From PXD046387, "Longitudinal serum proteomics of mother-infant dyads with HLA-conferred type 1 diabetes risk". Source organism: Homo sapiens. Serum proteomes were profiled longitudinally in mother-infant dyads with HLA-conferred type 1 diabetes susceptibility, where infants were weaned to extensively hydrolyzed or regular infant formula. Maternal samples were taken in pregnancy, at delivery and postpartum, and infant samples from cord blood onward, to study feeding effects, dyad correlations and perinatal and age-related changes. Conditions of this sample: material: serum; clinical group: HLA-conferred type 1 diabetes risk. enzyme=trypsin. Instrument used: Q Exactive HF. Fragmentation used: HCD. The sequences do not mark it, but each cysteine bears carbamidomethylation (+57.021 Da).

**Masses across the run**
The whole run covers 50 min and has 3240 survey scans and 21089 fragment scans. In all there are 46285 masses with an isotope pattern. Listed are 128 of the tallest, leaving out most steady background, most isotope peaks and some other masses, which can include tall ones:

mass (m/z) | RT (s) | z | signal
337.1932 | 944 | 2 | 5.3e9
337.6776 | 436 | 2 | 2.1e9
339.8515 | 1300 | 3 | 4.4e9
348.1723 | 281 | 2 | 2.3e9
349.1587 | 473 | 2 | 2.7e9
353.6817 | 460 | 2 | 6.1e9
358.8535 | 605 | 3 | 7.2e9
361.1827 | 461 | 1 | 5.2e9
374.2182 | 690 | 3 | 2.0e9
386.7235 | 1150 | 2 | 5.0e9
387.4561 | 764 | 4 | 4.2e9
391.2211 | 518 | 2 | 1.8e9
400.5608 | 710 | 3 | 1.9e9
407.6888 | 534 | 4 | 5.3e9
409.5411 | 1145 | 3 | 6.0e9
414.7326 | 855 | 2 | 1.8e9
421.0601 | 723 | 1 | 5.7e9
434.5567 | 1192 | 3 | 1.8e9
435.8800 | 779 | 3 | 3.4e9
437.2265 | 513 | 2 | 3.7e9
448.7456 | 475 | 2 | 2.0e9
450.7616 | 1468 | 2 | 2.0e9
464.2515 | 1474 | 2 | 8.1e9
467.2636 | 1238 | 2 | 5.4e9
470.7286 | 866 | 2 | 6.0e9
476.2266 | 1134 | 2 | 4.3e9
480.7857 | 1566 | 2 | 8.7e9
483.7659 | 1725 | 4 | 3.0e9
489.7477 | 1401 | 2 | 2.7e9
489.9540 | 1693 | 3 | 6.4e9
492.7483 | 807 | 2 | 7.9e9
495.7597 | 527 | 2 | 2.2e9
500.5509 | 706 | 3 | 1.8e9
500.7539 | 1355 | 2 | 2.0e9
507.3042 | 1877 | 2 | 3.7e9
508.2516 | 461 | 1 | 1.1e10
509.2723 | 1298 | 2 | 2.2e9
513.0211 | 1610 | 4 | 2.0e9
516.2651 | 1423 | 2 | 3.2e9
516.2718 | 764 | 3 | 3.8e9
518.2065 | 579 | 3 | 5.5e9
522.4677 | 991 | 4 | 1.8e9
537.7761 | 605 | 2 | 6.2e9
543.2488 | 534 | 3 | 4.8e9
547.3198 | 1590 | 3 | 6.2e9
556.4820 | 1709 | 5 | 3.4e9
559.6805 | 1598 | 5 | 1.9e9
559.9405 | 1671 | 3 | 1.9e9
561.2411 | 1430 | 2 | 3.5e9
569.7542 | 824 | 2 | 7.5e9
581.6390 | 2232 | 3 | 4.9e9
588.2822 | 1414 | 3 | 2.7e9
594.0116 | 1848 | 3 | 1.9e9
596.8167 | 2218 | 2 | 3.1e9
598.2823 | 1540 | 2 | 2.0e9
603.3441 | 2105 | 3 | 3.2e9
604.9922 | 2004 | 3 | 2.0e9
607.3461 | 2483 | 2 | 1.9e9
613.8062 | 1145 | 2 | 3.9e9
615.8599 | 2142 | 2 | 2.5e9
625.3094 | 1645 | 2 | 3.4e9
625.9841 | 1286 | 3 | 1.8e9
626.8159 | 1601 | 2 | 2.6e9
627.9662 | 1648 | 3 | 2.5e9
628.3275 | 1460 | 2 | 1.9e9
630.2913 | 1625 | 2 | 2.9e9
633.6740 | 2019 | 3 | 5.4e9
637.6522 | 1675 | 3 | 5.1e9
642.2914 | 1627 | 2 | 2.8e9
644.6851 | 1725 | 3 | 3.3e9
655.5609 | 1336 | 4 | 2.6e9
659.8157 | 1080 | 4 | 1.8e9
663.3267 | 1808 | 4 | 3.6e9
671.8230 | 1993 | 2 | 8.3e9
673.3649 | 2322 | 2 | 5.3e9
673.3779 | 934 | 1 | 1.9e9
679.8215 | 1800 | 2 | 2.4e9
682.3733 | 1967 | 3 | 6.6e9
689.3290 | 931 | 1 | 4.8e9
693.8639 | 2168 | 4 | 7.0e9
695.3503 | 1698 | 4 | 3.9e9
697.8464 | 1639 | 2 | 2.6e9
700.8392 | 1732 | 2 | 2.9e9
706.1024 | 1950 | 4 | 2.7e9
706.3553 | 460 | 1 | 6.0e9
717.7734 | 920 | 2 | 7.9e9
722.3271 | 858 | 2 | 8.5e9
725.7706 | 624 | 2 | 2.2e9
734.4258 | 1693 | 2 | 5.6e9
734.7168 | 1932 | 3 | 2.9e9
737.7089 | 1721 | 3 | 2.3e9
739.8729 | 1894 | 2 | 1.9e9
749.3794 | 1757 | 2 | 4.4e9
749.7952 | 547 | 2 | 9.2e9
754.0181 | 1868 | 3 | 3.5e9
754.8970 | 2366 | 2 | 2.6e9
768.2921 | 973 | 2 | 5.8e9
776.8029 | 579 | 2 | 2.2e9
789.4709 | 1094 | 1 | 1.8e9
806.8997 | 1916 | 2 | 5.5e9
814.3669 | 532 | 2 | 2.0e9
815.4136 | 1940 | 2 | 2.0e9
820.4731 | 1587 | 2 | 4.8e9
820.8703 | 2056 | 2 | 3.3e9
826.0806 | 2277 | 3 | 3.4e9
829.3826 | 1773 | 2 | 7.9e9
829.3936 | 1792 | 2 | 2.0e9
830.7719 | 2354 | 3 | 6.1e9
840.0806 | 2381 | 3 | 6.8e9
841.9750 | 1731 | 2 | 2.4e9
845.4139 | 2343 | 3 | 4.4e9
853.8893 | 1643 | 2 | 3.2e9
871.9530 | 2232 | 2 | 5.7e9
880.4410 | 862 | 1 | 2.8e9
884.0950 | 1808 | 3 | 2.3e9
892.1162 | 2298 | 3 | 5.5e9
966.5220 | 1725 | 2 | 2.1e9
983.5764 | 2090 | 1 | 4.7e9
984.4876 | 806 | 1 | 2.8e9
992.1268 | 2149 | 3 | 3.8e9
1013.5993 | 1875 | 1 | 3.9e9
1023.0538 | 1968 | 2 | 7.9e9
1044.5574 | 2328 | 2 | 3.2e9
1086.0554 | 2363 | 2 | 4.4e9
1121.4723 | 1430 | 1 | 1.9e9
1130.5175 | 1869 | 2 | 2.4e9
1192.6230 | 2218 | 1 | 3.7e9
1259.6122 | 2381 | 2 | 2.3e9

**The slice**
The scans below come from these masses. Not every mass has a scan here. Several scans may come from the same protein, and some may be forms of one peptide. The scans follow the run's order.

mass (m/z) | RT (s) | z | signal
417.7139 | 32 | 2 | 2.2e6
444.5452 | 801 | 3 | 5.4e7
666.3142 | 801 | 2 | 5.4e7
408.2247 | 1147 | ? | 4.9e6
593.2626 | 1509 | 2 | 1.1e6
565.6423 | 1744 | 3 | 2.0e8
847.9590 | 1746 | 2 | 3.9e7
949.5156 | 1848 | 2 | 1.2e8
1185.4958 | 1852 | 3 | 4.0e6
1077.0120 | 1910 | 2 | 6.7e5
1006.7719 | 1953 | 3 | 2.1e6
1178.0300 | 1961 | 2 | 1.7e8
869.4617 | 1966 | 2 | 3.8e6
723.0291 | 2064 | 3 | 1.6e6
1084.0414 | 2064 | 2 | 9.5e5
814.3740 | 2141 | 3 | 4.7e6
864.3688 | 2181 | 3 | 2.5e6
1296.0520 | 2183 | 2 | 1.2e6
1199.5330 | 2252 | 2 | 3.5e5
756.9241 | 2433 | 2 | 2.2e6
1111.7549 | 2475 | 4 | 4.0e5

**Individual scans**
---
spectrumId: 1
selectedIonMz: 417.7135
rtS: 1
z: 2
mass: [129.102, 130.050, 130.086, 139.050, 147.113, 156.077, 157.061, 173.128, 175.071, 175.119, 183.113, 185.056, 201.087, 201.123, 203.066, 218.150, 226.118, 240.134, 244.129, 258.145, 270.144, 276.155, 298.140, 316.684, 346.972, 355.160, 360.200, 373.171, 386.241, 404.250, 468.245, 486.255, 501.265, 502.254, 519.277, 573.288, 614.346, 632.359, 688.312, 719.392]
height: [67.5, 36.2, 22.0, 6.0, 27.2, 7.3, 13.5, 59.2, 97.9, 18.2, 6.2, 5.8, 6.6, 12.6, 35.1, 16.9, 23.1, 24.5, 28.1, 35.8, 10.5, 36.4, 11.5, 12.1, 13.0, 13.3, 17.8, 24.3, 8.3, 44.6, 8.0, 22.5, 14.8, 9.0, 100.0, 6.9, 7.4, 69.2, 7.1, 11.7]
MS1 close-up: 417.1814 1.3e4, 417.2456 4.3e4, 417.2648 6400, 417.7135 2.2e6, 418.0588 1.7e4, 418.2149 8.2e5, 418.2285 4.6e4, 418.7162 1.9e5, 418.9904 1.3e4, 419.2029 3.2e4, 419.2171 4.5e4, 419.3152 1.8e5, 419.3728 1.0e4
Peak identities:
- y4+, 519.28
- a2+, 175.07
- y5+, 632.36
- y1-H2O+, 129.10
- internal SL-CO, 173.13
- y3+, 404.25
- y2+, 276.16
- y2-H2O+, 258.15
- b2+, 203.07
- internal DK, 244.13
- y1+, 147.11
- internal DKE, 373.17
- internal LDKE, 486.26
- y1-NH3+, 130.09
- y6++, 360.20
- y4-H2O+, 501.27
- internal DKE-H2O, 355.16
- internal SL, 201.12
- y5++, 316.68
- y6+, 719.39
- b3-H2O+, 298.14
- y4-NH3+, 502.25
- y3-H2O+, 386.24
- y5-H2O+, 614.35
- b6+, 688.31
- internal SL-H2O, 183.11
- b2-H2O+, 185.06
Ranked matches:
- DSLDKEK (confidence 99%)

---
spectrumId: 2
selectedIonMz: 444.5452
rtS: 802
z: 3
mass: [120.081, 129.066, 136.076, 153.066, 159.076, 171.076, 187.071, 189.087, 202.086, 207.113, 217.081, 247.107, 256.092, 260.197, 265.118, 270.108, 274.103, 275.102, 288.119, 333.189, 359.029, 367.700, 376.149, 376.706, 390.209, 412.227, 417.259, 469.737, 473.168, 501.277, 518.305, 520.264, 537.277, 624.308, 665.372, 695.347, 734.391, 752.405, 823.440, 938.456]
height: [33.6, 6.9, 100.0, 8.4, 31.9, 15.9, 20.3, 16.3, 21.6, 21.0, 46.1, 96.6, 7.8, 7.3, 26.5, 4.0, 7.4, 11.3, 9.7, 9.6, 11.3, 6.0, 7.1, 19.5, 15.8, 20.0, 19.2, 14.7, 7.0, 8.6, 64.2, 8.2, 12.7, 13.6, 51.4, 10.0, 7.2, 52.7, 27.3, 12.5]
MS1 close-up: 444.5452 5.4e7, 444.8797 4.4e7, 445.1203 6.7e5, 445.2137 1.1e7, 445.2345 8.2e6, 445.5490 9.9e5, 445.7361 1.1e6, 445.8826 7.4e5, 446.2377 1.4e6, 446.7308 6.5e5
Peak identities:
- immonium Y, 136.08
- y4+, 518.31
- y6+, 752.41
- y5+, 665.37
- internal TD, 217.08
- immonium F, 120.08
- internal AS, 159.08
- y7+, 823.44
- a2+, 265.12
- internal DA, 187.07
- y7++, 412.23
- y6++, 376.71
- y3+, 417.26
- internal TD-CO, 189.09
- y8++, 469.74
- y8+, 938.46
- b2-H2O+, 275.10
- internal TDA, 288.12
- y5++, 333.19
- y4-NH3+, 501.28
- y9++, 520.26
- internal DAS-H2O, 256.09
- internal DAS, 274.10
- y6-H2O+, 734.39
- b3-H2O+, 376.15
- y6-H2O++, 367.70
- internal TDA-H2O, 270.11
Ranked matches:
- EYTDASFTNRK (confidence 99%)

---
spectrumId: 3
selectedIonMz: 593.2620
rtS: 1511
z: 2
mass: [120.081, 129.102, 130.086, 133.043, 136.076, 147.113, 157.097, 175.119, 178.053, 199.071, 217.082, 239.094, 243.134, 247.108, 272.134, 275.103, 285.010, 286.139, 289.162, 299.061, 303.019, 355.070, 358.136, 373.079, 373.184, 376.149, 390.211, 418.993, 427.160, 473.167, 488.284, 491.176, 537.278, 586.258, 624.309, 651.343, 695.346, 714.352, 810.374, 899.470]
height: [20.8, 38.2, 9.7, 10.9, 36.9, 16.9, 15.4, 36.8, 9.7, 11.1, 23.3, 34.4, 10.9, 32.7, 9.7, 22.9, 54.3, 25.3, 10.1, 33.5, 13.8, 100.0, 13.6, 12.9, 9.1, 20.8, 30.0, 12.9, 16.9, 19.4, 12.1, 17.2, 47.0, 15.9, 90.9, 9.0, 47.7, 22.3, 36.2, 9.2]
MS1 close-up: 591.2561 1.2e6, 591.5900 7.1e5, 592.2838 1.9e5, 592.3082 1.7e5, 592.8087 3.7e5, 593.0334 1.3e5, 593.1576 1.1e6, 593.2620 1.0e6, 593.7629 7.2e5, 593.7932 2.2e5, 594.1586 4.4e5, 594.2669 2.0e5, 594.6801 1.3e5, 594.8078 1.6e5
Peak identities:
- y5+, 624.31
- y6+, 695.35
- y4+, 537.28
- immonium Y, 136.08
- y1+, 175.12
- y7+, 810.37
- a2+, 247.11
- y3+, 390.21
- internal TD, 217.08
- b2+, 275.10
- b3+, 376.15
- immonium F, 120.08
- b4-H2O+, 473.17
- b4+, 491.18
- b3-H2O+, 358.14
- internal TD-H2O, 199.07
- y2+, 289.16
- y2-NH3+, 272.13
- y3-NH3+, 373.18
Ranked matches:
- (-18.01)-EYTDASFTNR (confidence 75%)

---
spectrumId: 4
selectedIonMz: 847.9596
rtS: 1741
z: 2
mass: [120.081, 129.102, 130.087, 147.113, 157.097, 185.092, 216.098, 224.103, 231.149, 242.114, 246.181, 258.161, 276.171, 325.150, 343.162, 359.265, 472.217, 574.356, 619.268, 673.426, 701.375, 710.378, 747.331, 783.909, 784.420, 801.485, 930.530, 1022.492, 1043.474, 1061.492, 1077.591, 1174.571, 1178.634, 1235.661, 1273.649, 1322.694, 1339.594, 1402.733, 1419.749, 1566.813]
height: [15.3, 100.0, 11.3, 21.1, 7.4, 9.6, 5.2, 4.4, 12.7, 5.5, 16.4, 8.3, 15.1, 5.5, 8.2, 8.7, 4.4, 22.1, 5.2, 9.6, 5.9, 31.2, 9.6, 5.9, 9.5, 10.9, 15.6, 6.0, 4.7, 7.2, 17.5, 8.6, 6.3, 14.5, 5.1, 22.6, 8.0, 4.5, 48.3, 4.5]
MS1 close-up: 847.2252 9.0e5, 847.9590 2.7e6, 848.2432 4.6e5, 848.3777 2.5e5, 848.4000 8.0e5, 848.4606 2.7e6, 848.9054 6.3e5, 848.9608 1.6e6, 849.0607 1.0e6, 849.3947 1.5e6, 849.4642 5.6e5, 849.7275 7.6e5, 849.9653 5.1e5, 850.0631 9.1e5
Peak identities:
- y1-H2O+, 129.10
- y13+, 1419.75
- y13++, 710.38
- y12+, 1322.69
- y5+, 574.36
- y1+, 147.11
- y9+, 1077.59
- y2+, 246.18
- y8+, 930.53
- immonium F, 120.08
- b2+, 276.17
- y11+, 1235.66
- y1-NH3+, 130.09
- y7+, 801.49
- internal PS, 185.09
- y6+, 673.43
- y3+, 359.27
- b2-H2O+, 258.16
- internal PSGT, 343.16
- internal PS-CO, 157.10
- y10+, 1178.63
- b9+, 1022.49
- y13-H2O++, 701.38
- y14++, 783.91
- internal PSG, 242.11
- internal PSGTFE, 619.27
- internal SQ, 216.10
- y14+, 1566.81
- y13-NH3+, 1402.73
- internal PSG-H2O, 224.10
Ranked matches:
- KFPSGTFEQVSQLVK (confidence 99%)

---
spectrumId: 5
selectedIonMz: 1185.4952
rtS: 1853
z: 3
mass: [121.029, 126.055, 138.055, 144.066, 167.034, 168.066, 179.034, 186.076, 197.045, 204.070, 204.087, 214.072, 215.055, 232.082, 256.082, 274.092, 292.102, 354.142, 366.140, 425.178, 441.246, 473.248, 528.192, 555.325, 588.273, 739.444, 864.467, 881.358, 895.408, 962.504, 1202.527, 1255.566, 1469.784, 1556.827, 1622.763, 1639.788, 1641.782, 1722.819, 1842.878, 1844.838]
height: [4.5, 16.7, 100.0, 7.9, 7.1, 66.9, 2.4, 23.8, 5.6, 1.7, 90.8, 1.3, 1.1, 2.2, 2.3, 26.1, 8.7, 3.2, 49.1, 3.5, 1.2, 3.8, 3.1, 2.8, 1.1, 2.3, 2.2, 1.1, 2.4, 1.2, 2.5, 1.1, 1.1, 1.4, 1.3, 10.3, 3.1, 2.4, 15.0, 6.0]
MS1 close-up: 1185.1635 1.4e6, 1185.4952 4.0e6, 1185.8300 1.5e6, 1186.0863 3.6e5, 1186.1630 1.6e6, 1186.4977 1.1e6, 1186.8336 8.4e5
Peak identities: -
Ranked matches: none found

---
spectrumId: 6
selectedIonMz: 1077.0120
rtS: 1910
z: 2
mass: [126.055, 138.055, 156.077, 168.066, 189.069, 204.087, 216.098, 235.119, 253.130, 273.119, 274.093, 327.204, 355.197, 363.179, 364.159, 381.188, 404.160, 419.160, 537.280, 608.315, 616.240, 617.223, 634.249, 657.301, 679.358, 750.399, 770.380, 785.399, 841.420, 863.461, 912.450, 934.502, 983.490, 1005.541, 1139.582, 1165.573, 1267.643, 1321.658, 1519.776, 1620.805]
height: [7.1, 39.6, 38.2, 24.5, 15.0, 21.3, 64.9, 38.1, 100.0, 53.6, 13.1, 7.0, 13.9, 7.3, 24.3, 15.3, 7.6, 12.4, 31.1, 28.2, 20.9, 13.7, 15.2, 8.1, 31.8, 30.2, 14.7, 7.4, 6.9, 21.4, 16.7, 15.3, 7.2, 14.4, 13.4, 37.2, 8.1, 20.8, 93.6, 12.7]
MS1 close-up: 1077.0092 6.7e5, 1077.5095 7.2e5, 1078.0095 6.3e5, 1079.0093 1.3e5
Peak identities:
- y2+, 253.13
- y16+, 1519.78
- b2+, 216.10
- b3+, 273.12
- y1+, 156.08
- y2-H2O+, 235.12
- y12+, 1165.57
- y7+, 679.36
- y5+, 537.28
- y8+, 750.40
- y6+, 608.32
- y3-NH3+, 364.16
- y9+, 863.46
- b6-H2O+, 616.24
- y14+, 1321.66
- y10+, 934.50
- y3+, 381.19
- b6+, 634.25
- internal GM, 189.07
- y11+, 1005.54
- internal PTGV, 355.20
- b6-NH3+, 617.22
- y17+, 1620.81
- internal TGME, 419.16
- b4+, 404.16
- y3-H2O+, 363.18
- internal AALA, 327.20
Ranked matches:
- NTGMETPTGVCAALAAAGVQPH (confidence 99%)

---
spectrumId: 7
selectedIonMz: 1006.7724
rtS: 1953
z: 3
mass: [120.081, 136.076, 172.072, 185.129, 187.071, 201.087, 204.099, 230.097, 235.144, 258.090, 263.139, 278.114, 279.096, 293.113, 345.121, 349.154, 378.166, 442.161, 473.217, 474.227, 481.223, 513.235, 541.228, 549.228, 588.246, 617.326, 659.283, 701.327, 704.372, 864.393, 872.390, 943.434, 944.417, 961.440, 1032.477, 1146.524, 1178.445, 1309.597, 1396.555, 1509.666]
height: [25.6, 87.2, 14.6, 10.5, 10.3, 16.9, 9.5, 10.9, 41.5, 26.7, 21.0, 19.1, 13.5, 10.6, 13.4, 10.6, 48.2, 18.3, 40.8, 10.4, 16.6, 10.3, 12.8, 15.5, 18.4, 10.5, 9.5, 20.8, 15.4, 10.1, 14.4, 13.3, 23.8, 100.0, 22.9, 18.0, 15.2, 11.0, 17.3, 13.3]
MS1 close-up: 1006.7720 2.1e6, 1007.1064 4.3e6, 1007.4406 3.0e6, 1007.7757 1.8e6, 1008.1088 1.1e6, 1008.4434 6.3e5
Peak identities:
- y9+, 961.44
- immonium Y, 136.08
- b3+, 378.17
- a2+, 235.14
- internal PCSK, 473.22
- internal PC, 258.09
- immonium F, 120.08
- y9-NH3+, 944.42
- y10+, 1032.48
- b2+, 263.14
- internal PCSKDL, 701.33
- internal YN, 278.11
- internal PCSKD, 588.25
- internal YDY, 442.16
- y11+, 1146.52
- b11+, 1396.56
- internal AE, 201.09
- y9++, 481.22
- b9+, 1178.45
- internal GN, 172.07
- internal YD, 279.10
- internal PCS, 345.12
- y9-H2O+, 943.43
- b4+, 541.23
- internal PC-CO, 230.10
- internal YE, 293.11
- internal AI, 185.13
- y6+, 617.33
- y2-NH3+, 187.07
- a4+, 513.24
- y8+, 864.39
- y2+, 204.10
Ranked matches:
- VYDYYETDEFAIAEYNAPCSKDLGNA (confidence 99%)

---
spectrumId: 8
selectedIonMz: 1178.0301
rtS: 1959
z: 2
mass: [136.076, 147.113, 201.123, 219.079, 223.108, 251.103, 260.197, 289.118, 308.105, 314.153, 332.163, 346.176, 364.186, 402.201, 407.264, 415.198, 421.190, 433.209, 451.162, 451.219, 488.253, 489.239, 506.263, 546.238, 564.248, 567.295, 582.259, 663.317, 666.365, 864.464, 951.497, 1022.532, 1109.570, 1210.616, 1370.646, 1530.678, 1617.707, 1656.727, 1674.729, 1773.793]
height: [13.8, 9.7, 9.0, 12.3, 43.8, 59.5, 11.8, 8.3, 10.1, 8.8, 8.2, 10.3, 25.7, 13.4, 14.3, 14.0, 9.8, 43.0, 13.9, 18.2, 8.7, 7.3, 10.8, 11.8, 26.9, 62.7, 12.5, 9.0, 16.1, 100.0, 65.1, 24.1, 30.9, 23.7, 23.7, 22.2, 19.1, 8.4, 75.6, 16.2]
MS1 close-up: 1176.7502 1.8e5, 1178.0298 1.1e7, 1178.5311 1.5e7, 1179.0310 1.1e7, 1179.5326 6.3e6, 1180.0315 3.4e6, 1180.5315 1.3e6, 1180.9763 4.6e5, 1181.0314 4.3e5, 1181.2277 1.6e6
Peak identities:
- y7+, 864.46
- y15+, 1674.73
- y8+, 951.50
- y4+, 567.30
- b2+, 251.10
- a2+, 223.11
- b4-H2O+, 433.21
- y10+, 1109.57
- b5-H2O+, 564.25
- b3+, 364.19
- y9+, 1022.53
- y11+, 1210.62
- y12+, 1370.65
- y13+, 1530.68
- y14+, 1617.71
- b4+, 451.22
- y16+, 1773.79
- y5+, 666.37
- y3+, 407.26
- immonium Y, 136.08
- b5+, 582.26
- internal SM, 219.08
- y2+, 260.20
- b3-H2O+, 346.18
- internal CF, 308.11
- internal CFL, 421.19
- y1+, 147.11
- internal LS, 201.12
- b6-H2O+, 663.32
- internal LSM-H2O, 314.15
- y15-H2O+, 1656.73
- internal LSM, 332.16
Ranked matches:
- SYLSMVGSCCTSASPTVCFLK (confidence 99%)

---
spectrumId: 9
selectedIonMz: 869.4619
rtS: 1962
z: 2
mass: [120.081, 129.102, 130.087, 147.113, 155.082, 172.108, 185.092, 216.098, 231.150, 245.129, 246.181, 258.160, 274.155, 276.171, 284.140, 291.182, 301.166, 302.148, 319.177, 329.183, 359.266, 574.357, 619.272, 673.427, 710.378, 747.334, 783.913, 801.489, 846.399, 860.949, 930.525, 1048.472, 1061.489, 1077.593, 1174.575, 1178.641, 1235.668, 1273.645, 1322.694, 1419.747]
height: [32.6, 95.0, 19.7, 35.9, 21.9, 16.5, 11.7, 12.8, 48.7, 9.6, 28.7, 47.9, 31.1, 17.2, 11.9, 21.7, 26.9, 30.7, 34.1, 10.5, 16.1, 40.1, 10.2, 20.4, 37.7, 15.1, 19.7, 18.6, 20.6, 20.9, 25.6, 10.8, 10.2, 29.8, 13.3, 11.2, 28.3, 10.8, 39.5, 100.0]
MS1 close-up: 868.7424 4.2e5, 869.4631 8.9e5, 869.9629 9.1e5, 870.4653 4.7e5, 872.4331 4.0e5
Against scan 4, the neutral mass is about 43.00 Da heavier. Shared peaks include that scan's y8+, y9+, y10+, y11+, y12+, y13+, y13++ and y14++. Shifted by that mass: scan 4's b2+ to 319.18.
Peak identities:
- y13+, 1419.75
- y1-H2O+, 129.10
- y5+, 574.36
- y12+, 1322.69
- y13++, 710.38
- y1+, 147.11
- b2+, 319.18
- immonium F, 120.08
- b2-NH3+, 302.15
- y9+, 1077.59
- y2+, 246.18
- y11+, 1235.67
- b2-H2O+, 301.17
- y8+, 930.53
- a2+, 291.18
- precursor-NH3++, 860.95
- y6+, 673.43
- y1-NH3+, 130.09
- y14++, 783.91
- y7+, 801.49
- b1+, 172.11
- y3+, 359.27
- internal SQ, 216.10
- internal PS, 185.09
- y10+, 1178.64
- b9-NH3+, 1048.47
- internal SQL, 329.18
- internal PSGTFE, 619.27
- internal FP, 245.13
Ranked matches:
- (+43.01)-KFPSGTFEQVSQLVK (confidence 85%)
- K(+43.01)FPSGTFEQVSQLVK (confidence 5%)
Too few site-determining ions to place the modification firmly.

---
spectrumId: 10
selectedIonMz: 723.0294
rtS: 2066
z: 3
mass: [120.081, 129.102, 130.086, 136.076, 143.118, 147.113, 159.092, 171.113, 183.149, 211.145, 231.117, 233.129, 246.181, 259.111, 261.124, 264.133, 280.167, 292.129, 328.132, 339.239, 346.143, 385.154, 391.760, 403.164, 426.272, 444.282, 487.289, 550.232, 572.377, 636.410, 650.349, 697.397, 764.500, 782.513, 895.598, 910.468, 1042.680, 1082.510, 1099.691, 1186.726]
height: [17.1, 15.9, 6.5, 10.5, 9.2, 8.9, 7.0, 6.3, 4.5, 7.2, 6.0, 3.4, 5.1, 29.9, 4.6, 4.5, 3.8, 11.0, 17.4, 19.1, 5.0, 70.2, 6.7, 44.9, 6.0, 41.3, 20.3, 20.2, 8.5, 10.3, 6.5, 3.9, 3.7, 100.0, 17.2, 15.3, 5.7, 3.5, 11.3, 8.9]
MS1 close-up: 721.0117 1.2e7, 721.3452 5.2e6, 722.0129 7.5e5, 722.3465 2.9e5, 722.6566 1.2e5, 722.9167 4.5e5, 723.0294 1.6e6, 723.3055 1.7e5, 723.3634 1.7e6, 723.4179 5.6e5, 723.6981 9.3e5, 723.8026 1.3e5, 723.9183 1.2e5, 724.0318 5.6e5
Peak identities:
- y5+, 487.29
- y1-H2O+, 129.10
- y8+, 910.47
- immonium Y, 136.08
- a2+, 143.12
- y1+, 147.11
- immonium W, 159.09
- y1-NH3+, 130.09
- y6+, 650.35
- b2+, 171.11
- y2+, 246.18
- y10+, 1082.51
Ranked matches:
- GLEWVSAIGTAGDPYYPGSVK (confidence 90%)

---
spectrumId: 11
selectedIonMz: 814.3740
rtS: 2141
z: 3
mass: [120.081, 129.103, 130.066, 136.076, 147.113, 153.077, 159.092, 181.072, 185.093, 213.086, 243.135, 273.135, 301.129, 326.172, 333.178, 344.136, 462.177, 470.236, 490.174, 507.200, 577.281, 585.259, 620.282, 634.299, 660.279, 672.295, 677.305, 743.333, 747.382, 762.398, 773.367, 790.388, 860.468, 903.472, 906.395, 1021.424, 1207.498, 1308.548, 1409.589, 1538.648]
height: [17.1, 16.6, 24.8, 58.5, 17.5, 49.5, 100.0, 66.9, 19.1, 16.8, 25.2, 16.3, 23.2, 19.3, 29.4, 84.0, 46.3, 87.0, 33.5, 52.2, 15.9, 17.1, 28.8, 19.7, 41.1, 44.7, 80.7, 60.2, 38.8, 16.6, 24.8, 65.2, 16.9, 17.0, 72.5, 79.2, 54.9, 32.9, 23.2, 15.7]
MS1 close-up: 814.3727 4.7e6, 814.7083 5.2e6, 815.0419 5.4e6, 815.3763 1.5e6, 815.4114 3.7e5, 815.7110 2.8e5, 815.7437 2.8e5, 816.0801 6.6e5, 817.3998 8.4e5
Peak identities:
- immonium W, 159.09
- y4+, 470.24
- b2+, 344.14
- b5+, 677.31
- y9+, 1021.42
- y8+, 906.40
- b1+, 181.07
- b6+, 790.39
- y7+, 743.33
- immonium Y, 136.08
- y10+, 1207.50
- b3+, 507.20
- a1+, 153.08
- y6+, 672.30
- y11+, 1308.55
- y3+, 333.18
- b4+, 620.28
- internal IE, 243.14
- y2-NH3++, 130.07
- y12+, 1409.59
- y1+, 147.11
- y5+, 585.26
- b7+, 903.47
- a6+, 762.40
- y1-H2O+, 129.10
- y13+, 1538.65
Ranked matches:
- (+43.01)-HYYIGIIETTWDYASDHGEK (confidence 90%)

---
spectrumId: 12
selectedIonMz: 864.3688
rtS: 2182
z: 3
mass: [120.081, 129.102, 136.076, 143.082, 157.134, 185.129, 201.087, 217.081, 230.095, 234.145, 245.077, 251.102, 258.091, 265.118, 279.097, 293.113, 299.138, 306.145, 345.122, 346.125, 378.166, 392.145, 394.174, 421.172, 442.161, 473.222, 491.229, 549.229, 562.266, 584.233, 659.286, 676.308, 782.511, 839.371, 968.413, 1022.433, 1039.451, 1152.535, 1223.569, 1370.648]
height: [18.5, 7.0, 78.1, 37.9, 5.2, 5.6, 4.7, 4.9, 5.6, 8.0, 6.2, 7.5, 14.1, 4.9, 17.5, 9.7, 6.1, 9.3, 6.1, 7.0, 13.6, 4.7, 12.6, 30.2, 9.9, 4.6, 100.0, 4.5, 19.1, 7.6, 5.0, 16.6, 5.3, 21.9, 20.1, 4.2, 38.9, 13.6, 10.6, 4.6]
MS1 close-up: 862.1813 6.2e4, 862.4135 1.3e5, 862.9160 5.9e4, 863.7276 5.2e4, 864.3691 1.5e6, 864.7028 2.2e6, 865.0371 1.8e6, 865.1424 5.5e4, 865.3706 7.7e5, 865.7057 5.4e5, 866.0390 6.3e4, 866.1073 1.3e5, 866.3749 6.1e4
Peak identities:
- y4+, 491.23
- immonium Y, 136.08
- y9+, 1039.45
- b1+, 143.08
- b3+, 421.17
- y7+, 839.37
- y8+, 968.41
- y5+, 562.27
- immonium F, 120.08
- internal YD, 279.10
- y6+, 676.31
- internal PC, 258.09
- y10+, 1152.54
- y3+, 394.17
- y11+, 1223.57
- internal YDY, 442.16
- internal YE, 293.11
- b2+, 306.15
- y2+, 234.15
- b4+, 584.23
- internal YD-CO, 251.10
- y1-H2O+, 129.10
- internal ETD, 346.13
- internal DE, 245.08
- internal PCS, 345.12
- internal AI, 185.13
- internal PC-CO, 230.10
- internal AI-CO, 157.13
- y6-NH3+, 659.29
- internal YE-CO, 265.12
- internal TD, 217.08
- internal AE, 201.09
- internal DEF, 392.15
- y12+, 1370.65
- y4-H2O+, 473.22
- y9-NH3+, 1022.43
Ranked matches:
- (+43.01)-VYDYYETDEFAIAEYNAPCSK (confidence 85%)

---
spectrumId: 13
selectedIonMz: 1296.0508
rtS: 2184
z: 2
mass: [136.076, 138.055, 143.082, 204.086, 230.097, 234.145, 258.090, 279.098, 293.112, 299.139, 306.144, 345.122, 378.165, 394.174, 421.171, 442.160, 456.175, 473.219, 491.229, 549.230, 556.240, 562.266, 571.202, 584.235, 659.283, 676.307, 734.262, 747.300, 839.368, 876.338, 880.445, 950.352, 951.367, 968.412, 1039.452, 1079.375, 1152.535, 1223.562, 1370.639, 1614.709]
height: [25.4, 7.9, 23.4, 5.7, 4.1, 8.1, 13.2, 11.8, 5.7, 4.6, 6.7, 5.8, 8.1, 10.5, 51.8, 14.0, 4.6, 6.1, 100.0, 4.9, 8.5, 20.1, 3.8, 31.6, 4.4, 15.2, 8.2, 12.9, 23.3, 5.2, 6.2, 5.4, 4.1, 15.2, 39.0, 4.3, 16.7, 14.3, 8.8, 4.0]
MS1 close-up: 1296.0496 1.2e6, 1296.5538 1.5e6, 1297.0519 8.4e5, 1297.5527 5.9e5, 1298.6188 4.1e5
The same neutral mass as scan 12, at another charge and at about the same time. Shared peaks include that scan's y5+, y6+, y7+, y8+, y9+, y10+, y11+ and y12+.
Peak identities:
- y4+, 491.23
- b3+, 421.17
- y9+, 1039.45
- b4+, 584.24
- immonium Y, 136.08
- b1+, 143.08
- y7+, 839.37
- y5+, 562.27
- y10+, 1152.54
- y8+, 968.41
- y6+, 676.31
- y11+, 1223.56
- internal YDY, 442.16
- internal PC, 258.09
- b5+, 747.30
- internal YD, 279.10
- y3+, 394.17
- y12+, 1370.64
- a4+, 556.24
- y2+, 234.15
- b2+, 306.14
- y4-H2O+, 473.22
- internal PCS, 345.12
- internal YE, 293.11
- b6+, 876.34
- internal YYE, 456.18
- y6-NH3+, 659.28
- internal PC-CO, 230.10
- y14+, 1614.71
- internal DYYE, 571.20
Ranked matches:
- (+43.01)-VYDYYETDEFAIAEYNAPCSK (confidence 90%)

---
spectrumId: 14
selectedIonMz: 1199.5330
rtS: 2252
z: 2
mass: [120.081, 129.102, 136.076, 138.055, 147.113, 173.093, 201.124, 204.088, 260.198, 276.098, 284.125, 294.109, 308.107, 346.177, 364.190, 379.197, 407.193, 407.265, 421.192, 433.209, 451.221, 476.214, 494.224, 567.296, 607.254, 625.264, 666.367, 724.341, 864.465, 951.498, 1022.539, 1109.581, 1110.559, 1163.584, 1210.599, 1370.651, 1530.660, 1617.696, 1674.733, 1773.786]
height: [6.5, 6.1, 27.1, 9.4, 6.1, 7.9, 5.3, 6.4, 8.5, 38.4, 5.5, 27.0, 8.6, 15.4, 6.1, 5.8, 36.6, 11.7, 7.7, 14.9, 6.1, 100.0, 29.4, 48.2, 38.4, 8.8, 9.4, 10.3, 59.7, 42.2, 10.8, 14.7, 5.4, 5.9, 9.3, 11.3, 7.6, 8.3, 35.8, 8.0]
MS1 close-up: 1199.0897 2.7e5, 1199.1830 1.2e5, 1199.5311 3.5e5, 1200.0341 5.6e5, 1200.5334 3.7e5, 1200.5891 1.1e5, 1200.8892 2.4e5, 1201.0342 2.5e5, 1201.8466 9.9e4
Relative to scan 8, this peptide measures about 43.01 Da heavier. Recurring here: scan 8's y9+, y10+, y11+, y12+, y13+, y14+, y15+ and y16+. Shifted by that mass: scan 8's b2+ to 294.11, b3+ to 407.19, b4+ to 494.22, b5+ to 625.26.
Peak identities:
- b4-H2O+, 476.21
- y7+, 864.47
- y4+, 567.30
- y8+, 951.50
- b2-H2O+, 276.10
- b5-H2O+, 607.25
- b3+, 407.19
- y15+, 1674.73
- b4+, 494.22
- immonium Y, 136.08
- b2+, 294.11
- internal YLS-H2O, 346.18
- y10+, 1109.58
- y3+, 407.27
- y12+, 1370.65
- y9+, 1022.54
- b6+, 724.34
- y5+, 666.37
- y11+, 1210.60
- b5+, 625.26
- internal CF, 308.11
- y2+, 260.20
- y14+, 1617.70
- y16+, 1773.79
- internal CFL, 421.19
- y13+, 1530.66
- immonium F, 120.08
- y1+, 147.11
- internal YLS, 364.19
- y1-H2O+, 129.10
- a3+, 379.20
- internal LS, 201.12
Ranked matches:
- (+43.01)-SYLSMVGSCCTSASPTVCFLK (confidence 90%)

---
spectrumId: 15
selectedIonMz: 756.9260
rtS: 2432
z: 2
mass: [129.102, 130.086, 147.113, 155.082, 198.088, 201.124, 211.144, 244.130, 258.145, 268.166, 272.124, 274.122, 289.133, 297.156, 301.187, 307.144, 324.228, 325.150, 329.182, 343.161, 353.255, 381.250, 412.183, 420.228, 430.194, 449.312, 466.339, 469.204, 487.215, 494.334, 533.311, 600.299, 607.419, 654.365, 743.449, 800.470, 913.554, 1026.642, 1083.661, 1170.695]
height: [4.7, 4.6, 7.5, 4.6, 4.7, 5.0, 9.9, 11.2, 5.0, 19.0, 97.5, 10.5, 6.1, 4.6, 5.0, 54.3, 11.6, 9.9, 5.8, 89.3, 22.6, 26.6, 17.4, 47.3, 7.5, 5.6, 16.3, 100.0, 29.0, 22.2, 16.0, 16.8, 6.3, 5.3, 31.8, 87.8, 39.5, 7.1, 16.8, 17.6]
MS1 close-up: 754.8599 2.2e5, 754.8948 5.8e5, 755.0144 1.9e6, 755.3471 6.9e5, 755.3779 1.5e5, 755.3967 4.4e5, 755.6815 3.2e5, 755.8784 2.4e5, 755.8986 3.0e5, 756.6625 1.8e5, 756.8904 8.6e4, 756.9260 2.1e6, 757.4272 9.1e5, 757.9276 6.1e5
Peak identities:
- b5-H2O+, 469.20
- b2+, 272.12
- b3+, 343.16
- y7+, 800.47
- y2+, 307.14
- y3+, 420.23
- y8+, 913.55
- y6+, 743.45
- b5+, 487.22
- internal LIGP, 381.25
- internal IGP, 268.17
- y11+, 1170.70
- b4-H2O+, 412.18
- b6+, 600.30
- y10+, 1083.66
- y4+, 533.31
- internal PLI, 324.23
- a2+, 244.13
- internal IC, 274.12
- b3-H2O+, 325.15
- internal PL, 211.14
- y1+, 147.11
- b4+, 430.19
- y9+, 1026.64
- y2-H2O+, 289.13
- internal IASG, 329.18
- internal SGL, 258.15
- y1-H2O+, 129.10
- internal GP, 155.08
- y1-NH3+, 130.09
Ranked matches:
- (+43.01)-DIASGLIGPLIICK (confidence 85%)

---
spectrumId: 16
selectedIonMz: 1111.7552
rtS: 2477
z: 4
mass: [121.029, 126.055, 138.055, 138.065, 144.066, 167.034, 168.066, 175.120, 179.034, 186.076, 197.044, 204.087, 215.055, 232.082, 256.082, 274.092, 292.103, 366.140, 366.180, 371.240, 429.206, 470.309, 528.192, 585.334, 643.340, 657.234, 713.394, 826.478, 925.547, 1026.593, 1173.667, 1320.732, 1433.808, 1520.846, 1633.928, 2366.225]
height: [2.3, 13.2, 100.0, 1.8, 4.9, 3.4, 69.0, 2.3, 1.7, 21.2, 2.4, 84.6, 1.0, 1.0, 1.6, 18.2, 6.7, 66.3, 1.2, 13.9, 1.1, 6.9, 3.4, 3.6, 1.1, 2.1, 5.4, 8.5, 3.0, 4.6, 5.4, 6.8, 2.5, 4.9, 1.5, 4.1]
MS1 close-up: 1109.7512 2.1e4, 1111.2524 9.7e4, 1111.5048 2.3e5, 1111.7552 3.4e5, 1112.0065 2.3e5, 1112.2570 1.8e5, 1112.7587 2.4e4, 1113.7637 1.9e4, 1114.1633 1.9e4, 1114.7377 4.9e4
Peak identities: -
Ranked matches: no reliable match

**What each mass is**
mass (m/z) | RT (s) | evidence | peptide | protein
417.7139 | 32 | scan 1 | DSLDKEK | CP
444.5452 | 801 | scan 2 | EYTDASFTNRK | CP
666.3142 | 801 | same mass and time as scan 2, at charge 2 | EYTDASFTNRK | CP
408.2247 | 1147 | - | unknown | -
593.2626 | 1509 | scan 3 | (-18.01)-EYTDASFTNR (uncertain) | CP, if the peptide is right
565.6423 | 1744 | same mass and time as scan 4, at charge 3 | KFPSGTFEQVSQLVK | GC
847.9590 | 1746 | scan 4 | KFPSGTFEQVSQLVK | GC
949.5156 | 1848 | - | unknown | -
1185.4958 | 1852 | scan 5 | unknown | -
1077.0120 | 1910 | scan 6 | NTGMETPTGVCAALAAAGVQPH | CD14
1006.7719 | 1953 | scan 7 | VYDYYETDEFAIAEYNAPCSKDLGNA | A2M
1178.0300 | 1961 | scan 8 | SYLSMVGSCCTSASPTVCFLK | GC
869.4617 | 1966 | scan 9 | (+43.01)-KFPSGTFEQVSQLVK (site uncertain) | GC
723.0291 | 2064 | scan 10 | GLEWVSAIGTAGDPYYPGSVK | IGHV3-13
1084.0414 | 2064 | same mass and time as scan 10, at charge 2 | GLEWVSAIGTAGDPYYPGSVK | IGHV3-13
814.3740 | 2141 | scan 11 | (+43.01)-HYYIGIIETTWDYASDHGEK | CP
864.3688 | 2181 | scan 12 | (+43.01)-VYDYYETDEFAIAEYNAPCSK | A2M
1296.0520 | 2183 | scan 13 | (+43.01)-VYDYYETDEFAIAEYNAPCSK | A2M
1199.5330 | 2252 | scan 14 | (+43.01)-SYLSMVGSCCTSASPTVCFLK | GC
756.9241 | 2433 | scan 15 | (+43.01)-DIASGLIGPLIICK | CP
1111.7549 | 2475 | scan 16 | unknown | -

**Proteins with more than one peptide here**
- Scans 1, 2, 11 and 15: 4 peptides of Ceruloplasmin (CP, P00450). These scans cover residues 23-42, 188-201, 203-209 and 427-437 of its 1065 residues. Scan 3 may belong here too.
- Scans 4, 8, 9 and 14: 2 peptides of Vitamin D-binding protein (GC, P02774). These scans cover residues 51-65 and 181-201 of its 474 residues.
- Scans 7, 12 and 13: 2 peptides of Alpha-2-macroglobulin (A2M, P01023). These scans cover residues 1449-1474 of its 1474 residues.